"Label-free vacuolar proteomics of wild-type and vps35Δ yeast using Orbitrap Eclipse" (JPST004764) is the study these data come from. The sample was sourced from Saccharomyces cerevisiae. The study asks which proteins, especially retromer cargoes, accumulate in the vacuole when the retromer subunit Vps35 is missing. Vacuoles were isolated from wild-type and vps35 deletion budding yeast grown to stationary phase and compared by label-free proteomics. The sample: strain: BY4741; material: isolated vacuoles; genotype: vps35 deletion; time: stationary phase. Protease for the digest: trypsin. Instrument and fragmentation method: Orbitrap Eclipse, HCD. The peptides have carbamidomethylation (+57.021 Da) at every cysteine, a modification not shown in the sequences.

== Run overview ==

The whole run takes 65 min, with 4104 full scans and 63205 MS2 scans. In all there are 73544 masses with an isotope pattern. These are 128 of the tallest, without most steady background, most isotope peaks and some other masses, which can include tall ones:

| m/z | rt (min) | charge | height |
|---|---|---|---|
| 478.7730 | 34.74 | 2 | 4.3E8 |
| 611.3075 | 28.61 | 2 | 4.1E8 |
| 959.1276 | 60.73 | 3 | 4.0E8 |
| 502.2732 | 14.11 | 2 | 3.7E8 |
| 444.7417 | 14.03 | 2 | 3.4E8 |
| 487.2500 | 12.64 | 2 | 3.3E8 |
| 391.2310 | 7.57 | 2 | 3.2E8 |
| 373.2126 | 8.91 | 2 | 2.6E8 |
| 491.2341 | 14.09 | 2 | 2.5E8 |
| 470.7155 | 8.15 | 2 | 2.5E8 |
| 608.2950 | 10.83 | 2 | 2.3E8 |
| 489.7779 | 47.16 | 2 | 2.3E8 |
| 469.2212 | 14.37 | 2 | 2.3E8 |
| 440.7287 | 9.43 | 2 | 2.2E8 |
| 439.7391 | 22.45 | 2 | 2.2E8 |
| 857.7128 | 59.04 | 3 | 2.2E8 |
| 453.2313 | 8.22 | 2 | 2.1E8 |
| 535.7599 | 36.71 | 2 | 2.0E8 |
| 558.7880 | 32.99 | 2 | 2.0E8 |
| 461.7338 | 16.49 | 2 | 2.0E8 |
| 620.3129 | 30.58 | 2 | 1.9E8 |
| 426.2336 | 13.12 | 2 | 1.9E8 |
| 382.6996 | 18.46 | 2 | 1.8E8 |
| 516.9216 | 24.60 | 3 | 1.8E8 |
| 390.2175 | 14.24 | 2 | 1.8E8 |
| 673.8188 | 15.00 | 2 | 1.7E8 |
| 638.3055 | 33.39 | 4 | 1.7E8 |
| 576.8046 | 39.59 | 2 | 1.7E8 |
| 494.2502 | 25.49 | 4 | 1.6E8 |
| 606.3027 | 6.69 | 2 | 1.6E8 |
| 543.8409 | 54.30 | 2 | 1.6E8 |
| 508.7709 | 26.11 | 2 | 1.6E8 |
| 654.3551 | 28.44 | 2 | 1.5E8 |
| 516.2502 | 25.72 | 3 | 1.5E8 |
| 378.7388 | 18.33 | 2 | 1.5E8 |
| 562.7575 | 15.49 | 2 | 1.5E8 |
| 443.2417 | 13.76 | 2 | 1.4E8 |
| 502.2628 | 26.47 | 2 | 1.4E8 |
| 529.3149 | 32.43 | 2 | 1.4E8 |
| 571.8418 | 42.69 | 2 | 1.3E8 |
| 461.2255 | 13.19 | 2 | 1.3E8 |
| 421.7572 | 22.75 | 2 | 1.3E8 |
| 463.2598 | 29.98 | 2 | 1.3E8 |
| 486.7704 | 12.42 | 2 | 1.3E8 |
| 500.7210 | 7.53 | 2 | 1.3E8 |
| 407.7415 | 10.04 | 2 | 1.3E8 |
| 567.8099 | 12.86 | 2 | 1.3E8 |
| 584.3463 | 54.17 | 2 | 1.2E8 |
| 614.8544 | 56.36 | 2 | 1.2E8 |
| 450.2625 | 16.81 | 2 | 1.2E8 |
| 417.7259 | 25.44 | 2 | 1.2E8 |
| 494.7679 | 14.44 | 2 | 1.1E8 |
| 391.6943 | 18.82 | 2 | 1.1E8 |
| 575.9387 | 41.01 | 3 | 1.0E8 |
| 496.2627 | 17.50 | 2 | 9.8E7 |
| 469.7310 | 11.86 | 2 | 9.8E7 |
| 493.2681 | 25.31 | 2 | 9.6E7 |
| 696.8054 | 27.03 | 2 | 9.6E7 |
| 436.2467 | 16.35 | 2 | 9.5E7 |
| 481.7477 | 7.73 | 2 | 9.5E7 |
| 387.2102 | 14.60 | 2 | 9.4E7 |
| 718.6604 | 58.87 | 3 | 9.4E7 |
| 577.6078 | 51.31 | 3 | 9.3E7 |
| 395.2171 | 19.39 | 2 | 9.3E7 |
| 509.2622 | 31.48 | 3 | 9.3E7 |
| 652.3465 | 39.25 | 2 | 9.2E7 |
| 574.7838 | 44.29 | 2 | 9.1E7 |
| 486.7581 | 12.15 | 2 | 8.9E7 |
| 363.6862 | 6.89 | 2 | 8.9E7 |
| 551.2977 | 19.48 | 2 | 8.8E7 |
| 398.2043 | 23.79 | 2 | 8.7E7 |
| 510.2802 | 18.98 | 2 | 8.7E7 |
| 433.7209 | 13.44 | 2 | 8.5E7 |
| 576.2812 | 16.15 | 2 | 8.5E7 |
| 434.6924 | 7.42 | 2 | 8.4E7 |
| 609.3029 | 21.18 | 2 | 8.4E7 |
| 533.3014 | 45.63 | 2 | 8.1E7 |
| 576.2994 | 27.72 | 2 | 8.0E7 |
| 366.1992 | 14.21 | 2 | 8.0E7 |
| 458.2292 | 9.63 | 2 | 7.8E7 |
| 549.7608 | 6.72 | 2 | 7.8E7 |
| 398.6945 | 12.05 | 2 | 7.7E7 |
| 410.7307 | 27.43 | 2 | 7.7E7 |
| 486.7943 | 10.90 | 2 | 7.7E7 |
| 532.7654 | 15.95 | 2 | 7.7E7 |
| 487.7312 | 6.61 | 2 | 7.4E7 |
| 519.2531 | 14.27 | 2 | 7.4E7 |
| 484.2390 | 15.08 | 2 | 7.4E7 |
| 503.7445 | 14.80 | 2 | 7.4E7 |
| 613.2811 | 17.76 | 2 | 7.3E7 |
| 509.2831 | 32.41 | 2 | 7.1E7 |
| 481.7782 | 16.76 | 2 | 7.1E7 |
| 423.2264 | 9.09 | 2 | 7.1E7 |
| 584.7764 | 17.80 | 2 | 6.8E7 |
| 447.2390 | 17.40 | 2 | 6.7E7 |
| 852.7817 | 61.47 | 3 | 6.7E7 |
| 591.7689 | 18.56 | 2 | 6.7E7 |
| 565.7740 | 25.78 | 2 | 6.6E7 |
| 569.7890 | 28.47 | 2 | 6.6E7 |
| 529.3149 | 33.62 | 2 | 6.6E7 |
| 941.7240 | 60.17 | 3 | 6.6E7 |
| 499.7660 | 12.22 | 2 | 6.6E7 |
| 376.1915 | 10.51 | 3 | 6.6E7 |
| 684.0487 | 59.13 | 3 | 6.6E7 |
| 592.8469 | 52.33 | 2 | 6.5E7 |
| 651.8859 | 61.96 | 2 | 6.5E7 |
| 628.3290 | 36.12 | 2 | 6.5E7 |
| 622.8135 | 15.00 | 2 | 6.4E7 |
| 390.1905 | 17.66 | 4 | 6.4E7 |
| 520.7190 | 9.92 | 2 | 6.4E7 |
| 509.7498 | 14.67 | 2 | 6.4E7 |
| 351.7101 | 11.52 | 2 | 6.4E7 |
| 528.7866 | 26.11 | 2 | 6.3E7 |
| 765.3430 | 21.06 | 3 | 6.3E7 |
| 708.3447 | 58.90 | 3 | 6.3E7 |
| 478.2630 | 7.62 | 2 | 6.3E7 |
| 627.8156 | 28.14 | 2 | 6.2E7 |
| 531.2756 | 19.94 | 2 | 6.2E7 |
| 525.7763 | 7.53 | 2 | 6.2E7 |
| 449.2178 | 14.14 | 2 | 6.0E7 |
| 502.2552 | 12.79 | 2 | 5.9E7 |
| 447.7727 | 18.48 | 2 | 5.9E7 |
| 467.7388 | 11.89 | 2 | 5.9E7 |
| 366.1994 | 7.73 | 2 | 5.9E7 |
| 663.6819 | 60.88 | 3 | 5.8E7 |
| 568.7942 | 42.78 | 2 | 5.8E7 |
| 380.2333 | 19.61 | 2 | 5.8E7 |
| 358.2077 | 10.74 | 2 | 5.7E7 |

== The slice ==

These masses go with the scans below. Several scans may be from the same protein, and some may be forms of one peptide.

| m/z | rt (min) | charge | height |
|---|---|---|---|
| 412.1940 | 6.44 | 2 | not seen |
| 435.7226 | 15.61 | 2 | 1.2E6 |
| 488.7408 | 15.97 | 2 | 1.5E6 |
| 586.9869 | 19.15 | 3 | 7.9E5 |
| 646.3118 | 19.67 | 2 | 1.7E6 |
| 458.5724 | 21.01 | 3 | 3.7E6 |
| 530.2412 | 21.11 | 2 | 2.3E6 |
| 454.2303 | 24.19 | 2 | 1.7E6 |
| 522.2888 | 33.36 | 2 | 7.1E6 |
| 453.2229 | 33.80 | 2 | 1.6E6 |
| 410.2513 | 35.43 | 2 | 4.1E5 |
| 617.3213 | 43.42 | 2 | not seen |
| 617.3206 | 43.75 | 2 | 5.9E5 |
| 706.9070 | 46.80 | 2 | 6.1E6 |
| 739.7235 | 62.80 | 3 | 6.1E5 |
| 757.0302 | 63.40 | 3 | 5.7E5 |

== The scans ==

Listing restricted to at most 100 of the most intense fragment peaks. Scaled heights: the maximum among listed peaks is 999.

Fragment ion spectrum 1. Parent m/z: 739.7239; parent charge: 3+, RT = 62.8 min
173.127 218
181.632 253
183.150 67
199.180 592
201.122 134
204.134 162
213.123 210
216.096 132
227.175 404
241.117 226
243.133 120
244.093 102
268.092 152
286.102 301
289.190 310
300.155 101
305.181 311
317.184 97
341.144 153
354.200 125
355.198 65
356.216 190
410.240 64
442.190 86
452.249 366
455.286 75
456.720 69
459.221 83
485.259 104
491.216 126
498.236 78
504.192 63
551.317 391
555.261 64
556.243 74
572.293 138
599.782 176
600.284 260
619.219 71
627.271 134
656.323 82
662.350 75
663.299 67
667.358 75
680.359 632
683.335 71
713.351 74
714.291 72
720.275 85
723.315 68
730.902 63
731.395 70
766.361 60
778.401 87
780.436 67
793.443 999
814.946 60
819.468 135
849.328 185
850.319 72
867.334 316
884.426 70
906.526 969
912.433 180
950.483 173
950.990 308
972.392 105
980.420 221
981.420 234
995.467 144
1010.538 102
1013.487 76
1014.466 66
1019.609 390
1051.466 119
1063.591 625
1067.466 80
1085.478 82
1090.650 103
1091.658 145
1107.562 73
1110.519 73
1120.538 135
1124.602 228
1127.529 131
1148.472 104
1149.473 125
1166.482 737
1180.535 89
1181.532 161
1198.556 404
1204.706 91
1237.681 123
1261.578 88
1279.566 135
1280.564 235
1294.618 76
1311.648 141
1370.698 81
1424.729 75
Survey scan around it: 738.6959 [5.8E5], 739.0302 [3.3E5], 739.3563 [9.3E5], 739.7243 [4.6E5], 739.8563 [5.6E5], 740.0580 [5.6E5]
Peaks accounted for: 199.180 a2, 204.134 y2, 216.096 int. TN, 227.175 b2, 243.133 int. LE, 244.093 int. NE, 305.181 y3, 341.144 int. PNE, 356.216 b3, 442.190 int. PNET, 452.249 y4, 455.286 int. LIEV, 485.259 b4, 551.317 y5, 572.293 b5, 627.271 int. PNETNA, 662.350 y6-H2O, 680.359 y6, 766.361 b7-NH3, 793.443 y7, 906.526 y8, 912.433 b8, 995.467 b9-H2O, 1013.487 b9, 1019.609 y9, 1090.650 y10, 1127.529 b10, 1180.535 b11-H2O, 1181.532 b11-NH3, 1198.556 b11, 1294.618 b12-NH3, 1311.648 b12, 1424.729 b13
Proposed peptide: LLEESPNETNALLIEVFTGK - high, 99%
From: E3 ubiquitin-protein ligase PEP5 (PEP5, P12868)

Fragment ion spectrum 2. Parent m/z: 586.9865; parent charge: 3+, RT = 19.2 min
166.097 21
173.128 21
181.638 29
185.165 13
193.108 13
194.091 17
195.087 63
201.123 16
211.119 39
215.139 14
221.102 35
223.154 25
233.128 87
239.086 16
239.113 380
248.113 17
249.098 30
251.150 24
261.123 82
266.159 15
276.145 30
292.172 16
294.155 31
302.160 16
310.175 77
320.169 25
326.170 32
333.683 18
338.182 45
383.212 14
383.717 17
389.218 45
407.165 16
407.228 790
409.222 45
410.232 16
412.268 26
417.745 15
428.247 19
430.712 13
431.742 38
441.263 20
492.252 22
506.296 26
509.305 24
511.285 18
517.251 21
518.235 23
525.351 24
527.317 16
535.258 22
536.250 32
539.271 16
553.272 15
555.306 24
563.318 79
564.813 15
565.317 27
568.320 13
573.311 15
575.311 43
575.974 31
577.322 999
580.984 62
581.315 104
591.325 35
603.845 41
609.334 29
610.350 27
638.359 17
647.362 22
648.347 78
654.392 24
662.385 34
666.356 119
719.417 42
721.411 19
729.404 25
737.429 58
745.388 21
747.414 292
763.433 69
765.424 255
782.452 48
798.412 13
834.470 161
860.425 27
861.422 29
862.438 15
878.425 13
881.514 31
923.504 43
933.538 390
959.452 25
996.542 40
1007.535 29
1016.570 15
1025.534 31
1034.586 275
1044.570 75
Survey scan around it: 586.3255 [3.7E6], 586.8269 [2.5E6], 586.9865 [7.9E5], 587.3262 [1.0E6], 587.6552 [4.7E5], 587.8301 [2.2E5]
Peaks accounted for: 248.113 b2-H2O, 249.098 b2-NH3, 383.212 y6-NH3^2+, 412.268 y3, 430.712 b8-H2O^2+, 441.263 y7^2+, 525.351 y4, 535.258 b5-H2O, 536.250 b5-NH3, 553.272 b5, 580.984 precursor-H2O^3+, 581.315 precursor-NH3^3+, 603.845 y10^2+, 638.359 y11-H2O^2+, 647.362 y11^2+, 654.392 y5, 745.388 b7-H2O, 747.414 y13^2+, 765.424 y6-NH3, 782.452 y6, 798.412 b14-NH3^2+, 860.425 b8-H2O, 861.422 b8-H2O iso1, 878.425 b8, 881.514 y7, 996.542 y8
Proposed peptide: QHSLSPLDVQEIHKK - high, 98%
From: E3 ubiquitin-protein ligase PEP5 (PEP5, P12868)

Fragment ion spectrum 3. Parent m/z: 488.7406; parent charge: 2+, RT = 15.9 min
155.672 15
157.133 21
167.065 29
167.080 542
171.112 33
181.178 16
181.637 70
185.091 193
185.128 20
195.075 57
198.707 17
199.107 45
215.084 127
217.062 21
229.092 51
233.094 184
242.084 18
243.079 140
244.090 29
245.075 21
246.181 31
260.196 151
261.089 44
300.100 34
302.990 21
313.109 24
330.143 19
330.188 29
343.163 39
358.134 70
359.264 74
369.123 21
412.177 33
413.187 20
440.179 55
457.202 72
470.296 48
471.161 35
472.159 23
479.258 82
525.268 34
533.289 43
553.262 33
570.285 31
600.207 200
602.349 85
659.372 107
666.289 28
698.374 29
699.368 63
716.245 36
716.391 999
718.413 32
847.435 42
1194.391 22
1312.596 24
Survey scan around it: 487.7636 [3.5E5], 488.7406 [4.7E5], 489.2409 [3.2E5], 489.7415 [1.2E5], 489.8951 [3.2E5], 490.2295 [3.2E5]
Peaks accounted for: 229.092 int. GGN, 233.094 a2, 243.079 b2-H2O, 244.090 int. NE, 260.196 y2, 261.089 b2, 300.100 b3-H2O, 330.188 y6^2+, 343.163 int. NEV, 358.134 int. GGNE, 359.264 y3, 470.296 y4-H2O, 471.161 b5-H2O, 600.207 b6-H2O, 602.349 y5, 659.372 y6, 698.374 y7-H2O, 699.368 y7-NH3, 716.391 y7, 847.435 y8
Proposed peptide: EMGGNEVLK - high, 99%
From: E3 ubiquitin-protein ligase PEP5 (PEP5, P12868)

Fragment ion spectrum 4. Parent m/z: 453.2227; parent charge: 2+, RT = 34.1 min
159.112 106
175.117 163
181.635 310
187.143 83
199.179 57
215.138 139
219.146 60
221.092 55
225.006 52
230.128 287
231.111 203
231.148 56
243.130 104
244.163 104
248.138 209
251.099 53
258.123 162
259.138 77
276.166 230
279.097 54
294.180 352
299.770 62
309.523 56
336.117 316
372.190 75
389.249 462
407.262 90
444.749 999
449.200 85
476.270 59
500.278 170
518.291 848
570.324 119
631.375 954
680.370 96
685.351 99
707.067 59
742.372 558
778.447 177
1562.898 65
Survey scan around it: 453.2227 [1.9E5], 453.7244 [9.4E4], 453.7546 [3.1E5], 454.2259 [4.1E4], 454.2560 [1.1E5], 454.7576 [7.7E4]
Peaks accounted for: 221.092 b2, 276.166 y2-H2O, 294.180 y2, 336.117 b3, 407.262 y3, 570.324 y4, 685.351 y5, 742.372 y6
Proposed peptide: YGDYLFK - high, 99%
From: E3 ubiquitin-protein ligase PEP5 (PEP5, P12868)

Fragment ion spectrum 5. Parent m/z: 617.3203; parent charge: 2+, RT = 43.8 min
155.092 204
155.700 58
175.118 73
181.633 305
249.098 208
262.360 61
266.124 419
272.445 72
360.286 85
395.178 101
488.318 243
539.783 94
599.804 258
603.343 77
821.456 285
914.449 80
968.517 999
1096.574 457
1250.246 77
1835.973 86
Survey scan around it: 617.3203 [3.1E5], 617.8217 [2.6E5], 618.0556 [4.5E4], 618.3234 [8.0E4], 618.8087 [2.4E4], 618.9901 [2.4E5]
Peaks accounted for: 175.118 y1, 249.098 b2-NH3, 266.124 b2, 395.178 b3-H2O, 488.318 y4, 539.783 y9-H2O^2+, 603.343 y5, 821.456 y7, 968.517 y8, 1096.574 y9
Proposed peptide: HQFAFDLSLR - high, 99%
From: E3 ubiquitin-protein ligase PEP5 (PEP5, P12868)

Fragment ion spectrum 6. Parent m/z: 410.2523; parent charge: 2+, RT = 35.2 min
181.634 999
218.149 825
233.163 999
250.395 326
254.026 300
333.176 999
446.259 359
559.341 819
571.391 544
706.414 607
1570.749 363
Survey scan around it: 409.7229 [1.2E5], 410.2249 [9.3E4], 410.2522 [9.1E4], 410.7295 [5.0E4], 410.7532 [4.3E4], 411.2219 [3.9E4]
Peaks accounted for: 218.149 y2, 233.163 a2, 333.176 y3, 446.259 y4, 559.341 y5, 706.414 y6
Proposed peptide: IFIIDAK - high, 99%
From: E3 ubiquitin-protein ligase PEP5 (PEP5, P12868)

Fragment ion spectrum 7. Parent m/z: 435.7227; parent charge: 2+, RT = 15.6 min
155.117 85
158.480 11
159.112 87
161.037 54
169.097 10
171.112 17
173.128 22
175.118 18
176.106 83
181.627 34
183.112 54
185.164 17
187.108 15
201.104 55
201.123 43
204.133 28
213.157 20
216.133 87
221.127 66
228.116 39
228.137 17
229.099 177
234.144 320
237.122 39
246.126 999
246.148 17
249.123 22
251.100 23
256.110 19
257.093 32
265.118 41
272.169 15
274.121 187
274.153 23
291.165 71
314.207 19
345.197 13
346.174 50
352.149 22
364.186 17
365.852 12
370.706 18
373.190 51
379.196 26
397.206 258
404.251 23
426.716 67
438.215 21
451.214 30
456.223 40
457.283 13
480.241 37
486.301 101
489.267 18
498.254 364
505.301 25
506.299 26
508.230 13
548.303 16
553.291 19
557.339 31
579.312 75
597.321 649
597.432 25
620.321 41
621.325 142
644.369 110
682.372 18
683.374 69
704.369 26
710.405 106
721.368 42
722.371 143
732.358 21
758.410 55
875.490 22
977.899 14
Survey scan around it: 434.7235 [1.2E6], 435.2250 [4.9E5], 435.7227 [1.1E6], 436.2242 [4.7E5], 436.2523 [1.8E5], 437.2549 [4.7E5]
Peaks accounted for: 173.128 int. VT-CO, 183.112 int. VT-H2O, 185.164 int. LV-CO, 201.123 int. VT, 213.157 int. LV, 216.133 y2-H2O, 234.144 y2, 237.122 int. TY-CO, 246.126 a2, 251.100 int. YS, 256.110 b2-H2O, 265.118 int. TY, 274.121 b2, 314.207 int. LVT, 345.197 a3, 346.174 int. VTY-H2O, 352.149 int. TYS, 364.186 int. VTY, 373.190 b3, 379.196 y3-H2O, 397.206 y3, 426.716 precursor-H2O^2+, 451.214 int. VTYS, 456.223 b4-H2O, 480.241 y4-H2O, 498.254 y4, 579.312 y5-H2O, 597.321 y5, 710.405 y6
Proposed peptide: CLVTYSK - high, 99%
From: E3 ubiquitin-protein ligase PEP5 (PEP5, P12868)
Looks chimeric with: FTDTLSGK [z=2] - 204.133 y2, 249.123 b2, 291.165 y3, 404.251 y4, 620.321 y6, 721.368 y7

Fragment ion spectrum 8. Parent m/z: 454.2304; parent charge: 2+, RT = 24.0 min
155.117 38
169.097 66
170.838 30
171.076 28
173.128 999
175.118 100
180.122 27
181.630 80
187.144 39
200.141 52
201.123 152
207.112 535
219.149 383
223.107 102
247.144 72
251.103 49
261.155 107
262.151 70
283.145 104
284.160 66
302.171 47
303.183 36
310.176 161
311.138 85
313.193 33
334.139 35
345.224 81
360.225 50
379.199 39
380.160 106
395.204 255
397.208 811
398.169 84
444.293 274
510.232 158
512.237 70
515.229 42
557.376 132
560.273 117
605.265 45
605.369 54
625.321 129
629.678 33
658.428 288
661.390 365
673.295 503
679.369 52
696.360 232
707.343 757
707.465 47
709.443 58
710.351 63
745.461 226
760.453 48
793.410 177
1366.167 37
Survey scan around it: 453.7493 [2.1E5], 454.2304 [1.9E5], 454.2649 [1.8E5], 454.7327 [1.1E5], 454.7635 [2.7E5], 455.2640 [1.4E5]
Peaks accounted for: 173.128 a2, 201.123 b2, 310.176 y2, 379.199 y3-H2O, 380.160 int. FYS-H2O, 397.208 y3, 398.169 int. FYS, 560.273 y4, 707.343 y5
Proposed peptide: TVFYSYK - fairly high, 90%
From: E3 ubiquitin-protein ligase PEP5 (PEP5, P12868)
Looks chimeric with: YSTIVAVR [z=2] - 175.118 y1, 251.103 b2, 345.224 y3, 444.293 y4, 557.376 y5, 658.428 y6, 745.461 y7

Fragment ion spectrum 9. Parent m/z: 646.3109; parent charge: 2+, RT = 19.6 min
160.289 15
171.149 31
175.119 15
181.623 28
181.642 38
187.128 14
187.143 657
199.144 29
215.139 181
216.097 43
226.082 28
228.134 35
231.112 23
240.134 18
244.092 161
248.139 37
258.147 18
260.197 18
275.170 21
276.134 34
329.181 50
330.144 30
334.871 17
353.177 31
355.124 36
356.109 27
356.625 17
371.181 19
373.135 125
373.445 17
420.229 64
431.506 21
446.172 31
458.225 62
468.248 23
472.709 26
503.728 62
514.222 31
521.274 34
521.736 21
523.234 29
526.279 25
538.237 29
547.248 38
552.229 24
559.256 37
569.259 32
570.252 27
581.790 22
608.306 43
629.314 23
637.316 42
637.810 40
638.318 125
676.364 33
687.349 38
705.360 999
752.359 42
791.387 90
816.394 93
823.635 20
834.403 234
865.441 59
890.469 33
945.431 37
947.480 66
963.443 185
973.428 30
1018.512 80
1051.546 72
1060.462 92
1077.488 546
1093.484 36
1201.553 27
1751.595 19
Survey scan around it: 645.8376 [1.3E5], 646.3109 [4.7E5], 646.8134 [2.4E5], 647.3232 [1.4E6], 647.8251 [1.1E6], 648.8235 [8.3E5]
Peaks accounted for: 187.143 a2, 215.139 b2, 216.097 int. NE-CO, 226.082 int. NE-H2O, 228.134 int. LN, 244.092 int. NE, 260.197 y2, 329.181 b3, 355.124 int. NEE-H2O, 373.135 int. NEE, 420.229 y3, 446.172 int. PSTC, 458.225 b4, 521.274 y4, 559.256 int. PSTCL, 569.259 b5-H2O, 608.306 y5, 687.349 y6-H2O, 705.360 y6, 816.394 y7-H2O, 834.403 y7, 945.431 y8-H2O, 963.443 y8, 1060.462 y9-NH3, 1077.488 y9
Proposed peptide: TLNEEPSTCLK - high, 99%
From: E3 ubiquitin-protein ligase PEP5 (PEP5, P12868)

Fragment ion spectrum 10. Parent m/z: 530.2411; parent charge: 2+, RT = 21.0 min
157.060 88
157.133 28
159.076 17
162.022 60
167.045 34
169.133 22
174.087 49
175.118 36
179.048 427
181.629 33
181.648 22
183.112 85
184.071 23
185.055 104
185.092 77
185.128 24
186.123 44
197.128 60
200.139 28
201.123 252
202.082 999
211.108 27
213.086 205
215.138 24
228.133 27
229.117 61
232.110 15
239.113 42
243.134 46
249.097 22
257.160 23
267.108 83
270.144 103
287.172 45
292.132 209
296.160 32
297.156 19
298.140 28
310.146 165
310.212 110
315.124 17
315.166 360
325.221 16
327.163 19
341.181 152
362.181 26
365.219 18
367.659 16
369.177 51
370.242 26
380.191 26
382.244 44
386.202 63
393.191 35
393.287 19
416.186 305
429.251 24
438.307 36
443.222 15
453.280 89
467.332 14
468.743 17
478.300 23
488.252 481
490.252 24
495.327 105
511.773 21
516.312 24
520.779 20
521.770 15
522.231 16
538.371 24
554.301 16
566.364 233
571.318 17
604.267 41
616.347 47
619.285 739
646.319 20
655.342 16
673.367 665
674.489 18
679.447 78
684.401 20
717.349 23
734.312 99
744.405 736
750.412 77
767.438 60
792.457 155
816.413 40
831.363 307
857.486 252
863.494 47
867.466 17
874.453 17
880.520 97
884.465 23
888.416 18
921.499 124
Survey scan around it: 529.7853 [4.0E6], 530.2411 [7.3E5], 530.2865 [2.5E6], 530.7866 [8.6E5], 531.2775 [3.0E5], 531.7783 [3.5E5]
Peaks accounted for: 175.118 y1, 201.123 a2, 211.108 b2-H2O, 229.117 b2, 310.146 y5^2+, 367.659 y6^2+, 393.191 y3, 416.186 y7^2+, 522.231 y4, 619.285 y5, 734.312 y6, 831.363 y7
Proposed peptide: EVPDPESMR - high, 99%
From: E3 ubiquitin-protein ligase PEP5 (PEP5, P12868)
Looks chimeric with: HEIYLVER [z=2] - 267.108 b2, 380.191 b3, 516.312 y4, 792.457 y6, 921.499 y7

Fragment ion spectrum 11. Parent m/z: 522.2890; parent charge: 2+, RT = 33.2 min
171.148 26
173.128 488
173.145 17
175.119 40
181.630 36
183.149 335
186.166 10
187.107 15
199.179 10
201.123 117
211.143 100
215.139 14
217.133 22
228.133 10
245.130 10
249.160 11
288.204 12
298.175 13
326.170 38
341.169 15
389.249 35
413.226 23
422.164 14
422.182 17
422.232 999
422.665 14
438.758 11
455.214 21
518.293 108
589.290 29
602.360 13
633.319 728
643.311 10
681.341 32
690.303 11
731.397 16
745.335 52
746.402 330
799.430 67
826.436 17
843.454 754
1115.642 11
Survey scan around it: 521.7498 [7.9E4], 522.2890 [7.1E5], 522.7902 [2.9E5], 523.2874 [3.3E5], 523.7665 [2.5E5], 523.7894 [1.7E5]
Peaks accounted for: 173.128 a2, 175.119 y1, 183.149 int. LP-CO, 201.123 b2, 211.143 int. LP, 215.139 int. TL, 288.204 y2, 298.175 b3, 326.170 int. PID, 389.249 y3, 413.226 y7-H2O^2+, 422.232 y7^2+, 455.214 int. PIDE, 518.293 y4, 633.319 y5, 746.402 y6, 826.436 y7-NH3, 843.454 y7
Proposed peptide: SLPIDETLR - high, 99%
From: E3 ubiquitin-protein ligase PEP5 (PEP5, P12868)

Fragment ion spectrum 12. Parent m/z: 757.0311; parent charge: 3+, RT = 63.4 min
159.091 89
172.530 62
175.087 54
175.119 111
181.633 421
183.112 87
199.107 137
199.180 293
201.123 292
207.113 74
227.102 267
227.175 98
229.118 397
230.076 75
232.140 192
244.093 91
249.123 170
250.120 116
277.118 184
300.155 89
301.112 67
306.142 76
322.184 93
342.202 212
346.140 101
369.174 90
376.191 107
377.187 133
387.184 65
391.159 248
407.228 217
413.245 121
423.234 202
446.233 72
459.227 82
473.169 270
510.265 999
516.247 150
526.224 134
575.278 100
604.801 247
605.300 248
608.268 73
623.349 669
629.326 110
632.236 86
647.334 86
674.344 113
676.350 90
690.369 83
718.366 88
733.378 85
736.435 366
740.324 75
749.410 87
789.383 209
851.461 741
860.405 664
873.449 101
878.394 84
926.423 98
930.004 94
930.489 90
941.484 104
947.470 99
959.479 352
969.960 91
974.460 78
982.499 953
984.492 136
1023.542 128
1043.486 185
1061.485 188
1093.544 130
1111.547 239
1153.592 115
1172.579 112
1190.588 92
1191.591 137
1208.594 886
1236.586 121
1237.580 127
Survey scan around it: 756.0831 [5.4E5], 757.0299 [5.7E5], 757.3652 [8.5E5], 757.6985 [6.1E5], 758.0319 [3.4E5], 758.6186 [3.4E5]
Peaks accounted for: 175.119 y1, 199.107 int. PE-CO, 199.180 int. LL-CO, 201.123 a2, 227.102 int. PE, 227.175 int. LL, 229.118 b2, 230.076 int. ND, 249.123 int. TF, 300.155 int. DIA, 301.112 int. AND, 306.142 int. ASF, 322.184 y2, 342.202 b3, 387.184 int. DIAS, 423.234 y3, 473.169 int. PEMD, 510.265 y4, 604.801 y10^2+, 605.300 y10^2+ iso1, 623.349 y5, 629.326 b6-H2O, 647.334 b6, 736.435 y6, 851.461 y7, 982.499 y8, 1061.485 b10, 1111.547 y9, 1190.588 y10-H2O, 1208.594 y10
Proposed peptide: IDIASFANDNPEMDLLSTFR - high, 99%
From: E3 ubiquitin-protein ligase PEP5 (PEP5, P12868)

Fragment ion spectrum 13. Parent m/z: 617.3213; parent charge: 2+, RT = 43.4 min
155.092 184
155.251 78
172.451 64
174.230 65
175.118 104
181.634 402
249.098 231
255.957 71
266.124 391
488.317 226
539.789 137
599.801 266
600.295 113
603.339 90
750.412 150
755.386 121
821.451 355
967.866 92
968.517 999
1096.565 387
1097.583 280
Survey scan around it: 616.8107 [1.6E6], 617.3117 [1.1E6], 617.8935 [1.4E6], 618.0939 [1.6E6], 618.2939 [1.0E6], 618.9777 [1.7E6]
Same precursor as scan 5 and at about the same time. Shared peaks include scan 5's b2, y1, y4, y5, y7, y8 and y9.
Peaks accounted for: 175.118 y1, 249.098 b2-NH3, 266.124 b2, 488.317 y4, 539.789 y9-H2O^2+, 603.339 y5, 750.412 y6, 821.451 y7, 968.517 y8, 1096.565 y9
Proposed peptide: HQFAFDLSLR - high, 99%
From: E3 ubiquitin-protein ligase PEP5 (PEP5, P12868)

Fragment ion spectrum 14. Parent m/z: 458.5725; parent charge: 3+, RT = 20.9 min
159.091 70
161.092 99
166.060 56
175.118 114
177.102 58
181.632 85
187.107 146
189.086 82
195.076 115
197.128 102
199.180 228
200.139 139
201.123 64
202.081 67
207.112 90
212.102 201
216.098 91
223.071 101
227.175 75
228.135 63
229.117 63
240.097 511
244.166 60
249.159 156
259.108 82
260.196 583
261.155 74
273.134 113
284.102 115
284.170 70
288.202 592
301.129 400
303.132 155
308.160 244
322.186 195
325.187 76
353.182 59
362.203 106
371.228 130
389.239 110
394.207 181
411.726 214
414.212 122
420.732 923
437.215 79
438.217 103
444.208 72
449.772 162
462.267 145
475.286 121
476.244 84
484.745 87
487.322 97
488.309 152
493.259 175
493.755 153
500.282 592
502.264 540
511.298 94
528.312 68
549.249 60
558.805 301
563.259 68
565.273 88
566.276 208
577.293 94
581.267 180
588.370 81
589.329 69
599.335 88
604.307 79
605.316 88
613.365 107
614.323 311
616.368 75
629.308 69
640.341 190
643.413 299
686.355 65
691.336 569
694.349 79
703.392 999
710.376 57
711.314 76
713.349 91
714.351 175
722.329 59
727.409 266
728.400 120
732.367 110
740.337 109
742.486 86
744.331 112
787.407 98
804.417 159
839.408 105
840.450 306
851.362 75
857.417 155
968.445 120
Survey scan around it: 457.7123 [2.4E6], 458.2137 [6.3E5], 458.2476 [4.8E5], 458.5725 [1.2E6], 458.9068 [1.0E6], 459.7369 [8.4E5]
Peaks accounted for: 240.097 b2-H2O, 260.196 y2, 353.182 b3-H2O, 371.228 y3-H2O, 389.239 y3, 411.726 y7-H2O^2+, 414.212 int. LYH, 420.732 y7^2+, 444.208 int. SQVE, 488.309 y4, 493.259 y8-H2O^2+, 493.755 y8-NH3^2+, 502.264 y8^2+, 549.249 b9-NH3^2+, 558.805 y9^2+, 599.335 y5-NH3, 614.323 y10-NH3^2+, 616.368 y5, 703.392 y6, 740.337 b6-H2O, 840.450 y7, 968.445 b8-NH3
Proposed peptide: EQLYHSQVELK - high, 99%
From: E3 ubiquitin-protein ligase PEP5 (PEP5, P12868)
Looks chimeric with: TSNIPDIR [z=2] - 175.118 y1, 189.086 b2, 288.202 y2, 303.132 b3, 500.282 y4, 613.365 y5, 727.409 y6

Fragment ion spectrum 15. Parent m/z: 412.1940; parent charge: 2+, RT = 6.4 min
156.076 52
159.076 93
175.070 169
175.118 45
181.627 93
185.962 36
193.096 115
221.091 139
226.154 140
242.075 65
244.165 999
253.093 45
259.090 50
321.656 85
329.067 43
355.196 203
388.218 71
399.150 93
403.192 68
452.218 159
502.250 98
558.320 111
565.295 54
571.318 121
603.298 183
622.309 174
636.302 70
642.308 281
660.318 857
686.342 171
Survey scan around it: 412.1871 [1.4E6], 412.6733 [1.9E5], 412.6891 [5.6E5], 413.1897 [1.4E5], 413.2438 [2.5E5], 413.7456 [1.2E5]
Peaks accounted for: 159.076 int. GT, 193.096 a2, 221.091 b2, 226.154 y2-H2O, 244.165 y2, 259.090 int. EE, 321.656 y6-H2O^2+, 355.196 y3-H2O, 403.192 precursor-H2O^2+, 502.250 y4, 603.298 y5, 642.308 y6-H2O, 660.318 y6
Proposed peptide: YGTEEPK - high, 99%
From: E3 ubiquitin-protein ligase PEP5 (PEP5, P12868)

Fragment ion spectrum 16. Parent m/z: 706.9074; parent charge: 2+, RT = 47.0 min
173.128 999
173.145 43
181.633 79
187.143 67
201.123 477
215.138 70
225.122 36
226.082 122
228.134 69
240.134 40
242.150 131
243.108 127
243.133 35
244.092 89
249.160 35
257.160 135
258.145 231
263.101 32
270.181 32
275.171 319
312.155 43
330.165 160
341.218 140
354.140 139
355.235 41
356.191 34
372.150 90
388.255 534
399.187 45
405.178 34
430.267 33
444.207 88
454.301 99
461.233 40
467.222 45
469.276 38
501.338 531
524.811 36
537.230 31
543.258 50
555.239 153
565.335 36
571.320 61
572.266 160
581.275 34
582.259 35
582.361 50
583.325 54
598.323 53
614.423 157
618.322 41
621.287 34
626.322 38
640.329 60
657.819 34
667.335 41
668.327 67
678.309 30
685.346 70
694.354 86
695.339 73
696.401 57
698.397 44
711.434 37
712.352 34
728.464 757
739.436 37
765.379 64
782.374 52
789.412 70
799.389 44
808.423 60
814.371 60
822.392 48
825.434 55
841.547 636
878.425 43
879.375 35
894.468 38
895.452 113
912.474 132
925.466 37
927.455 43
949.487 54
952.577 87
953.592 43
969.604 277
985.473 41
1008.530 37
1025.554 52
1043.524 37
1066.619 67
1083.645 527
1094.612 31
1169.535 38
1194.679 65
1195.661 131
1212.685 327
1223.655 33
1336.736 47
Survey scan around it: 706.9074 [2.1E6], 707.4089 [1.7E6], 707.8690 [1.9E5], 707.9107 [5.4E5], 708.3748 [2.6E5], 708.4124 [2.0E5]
Peaks accounted for: 173.128 a2, 201.123 b2, 215.138 int. LE-CO, 225.122 int. LE-H2O, 226.082 int. EN-H2O, 228.134 int. IN, 242.150 int. QI, 243.108 int. NQ, 243.133 int. LE, 244.092 int. EN, 257.160 y2-H2O, 258.145 y2-NH3, 275.171 y2, 312.155 b3-H2O, 330.165 b3, 341.218 int. INI, 354.140 int. ENQ-H2O, 355.235 int. IIQ, 356.191 int. NQI, 372.150 int. ENQ, 388.255 y3, 444.207 b4, 454.301 int. INII, 469.276 int. QINI, 501.338 y4, 555.239 b5-NH3, 572.266 b5, 614.423 y5, 667.335 b6-H2O, 668.327 b6-NH3, 685.346 b6, 698.397 precursor-NH3^2+, 711.434 y6-NH3, 728.464 y6, 782.374 b7-NH3, 799.389 b7, 841.547 y7, 894.468 b8-H2O, 895.452 b8-NH3, 912.474 b8, 952.577 y8-NH3, 969.604 y8, 1008.530 b9-NH3, 1025.554 b9, 1066.619 y9-NH3, 1083.645 y9, 1194.679 y10-H2O, 1195.661 y10-NH3, 1212.685 y10
Proposed peptide: SLENQINIIIQK - high, 99%
From: E3 ubiquitin-protein ligase PEP5 (PEP5, P12868)

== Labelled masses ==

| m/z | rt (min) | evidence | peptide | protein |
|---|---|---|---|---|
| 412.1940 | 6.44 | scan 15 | YGTEEPK | PEP5 |
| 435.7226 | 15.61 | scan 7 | CLVTYSK | PEP5 |
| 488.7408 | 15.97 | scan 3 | EMGGNEVLK | PEP5 |
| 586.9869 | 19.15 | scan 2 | QHSLSPLDVQEIHKK | PEP5 |
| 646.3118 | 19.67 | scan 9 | TLNEEPSTCLK | PEP5 |
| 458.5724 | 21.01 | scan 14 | EQLYHSQVELK | PEP5 |
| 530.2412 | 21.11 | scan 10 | EVPDPESMR | PEP5 |
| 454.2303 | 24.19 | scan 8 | TVFYSYK | PEP5 |
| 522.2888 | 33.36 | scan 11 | SLPIDETLR | PEP5 |
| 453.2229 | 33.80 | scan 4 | YGDYLFK | PEP5 |
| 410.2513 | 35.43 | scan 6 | IFIIDAK | PEP5 |
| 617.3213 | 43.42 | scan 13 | HQFAFDLSLR | PEP5 |
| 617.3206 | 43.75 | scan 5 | HQFAFDLSLR | PEP5 |
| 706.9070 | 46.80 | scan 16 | SLENQINIIIQK | PEP5 |
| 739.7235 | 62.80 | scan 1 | LLEESPNETNALLIEVFTGK | PEP5 |
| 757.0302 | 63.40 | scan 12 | IDIASFANDNPEMDLLSTFR | PEP5 |

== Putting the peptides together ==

- Scans 1, 2, 3, 4, 5, 6, 7, 8, 9, 10, 11, 12, 13, 14, 15 and 16: 15 peptides of E3 ubiquitin-protein ligase PEP5 (PEP5, P12868). These scans cover residues 113-123, 254-263, 301-307, 351-362, 374-395, 426-434, 557-572, 574-593, 618-624, 771-790, 793-803, 808-814 and 832-840 of its 1029 residues.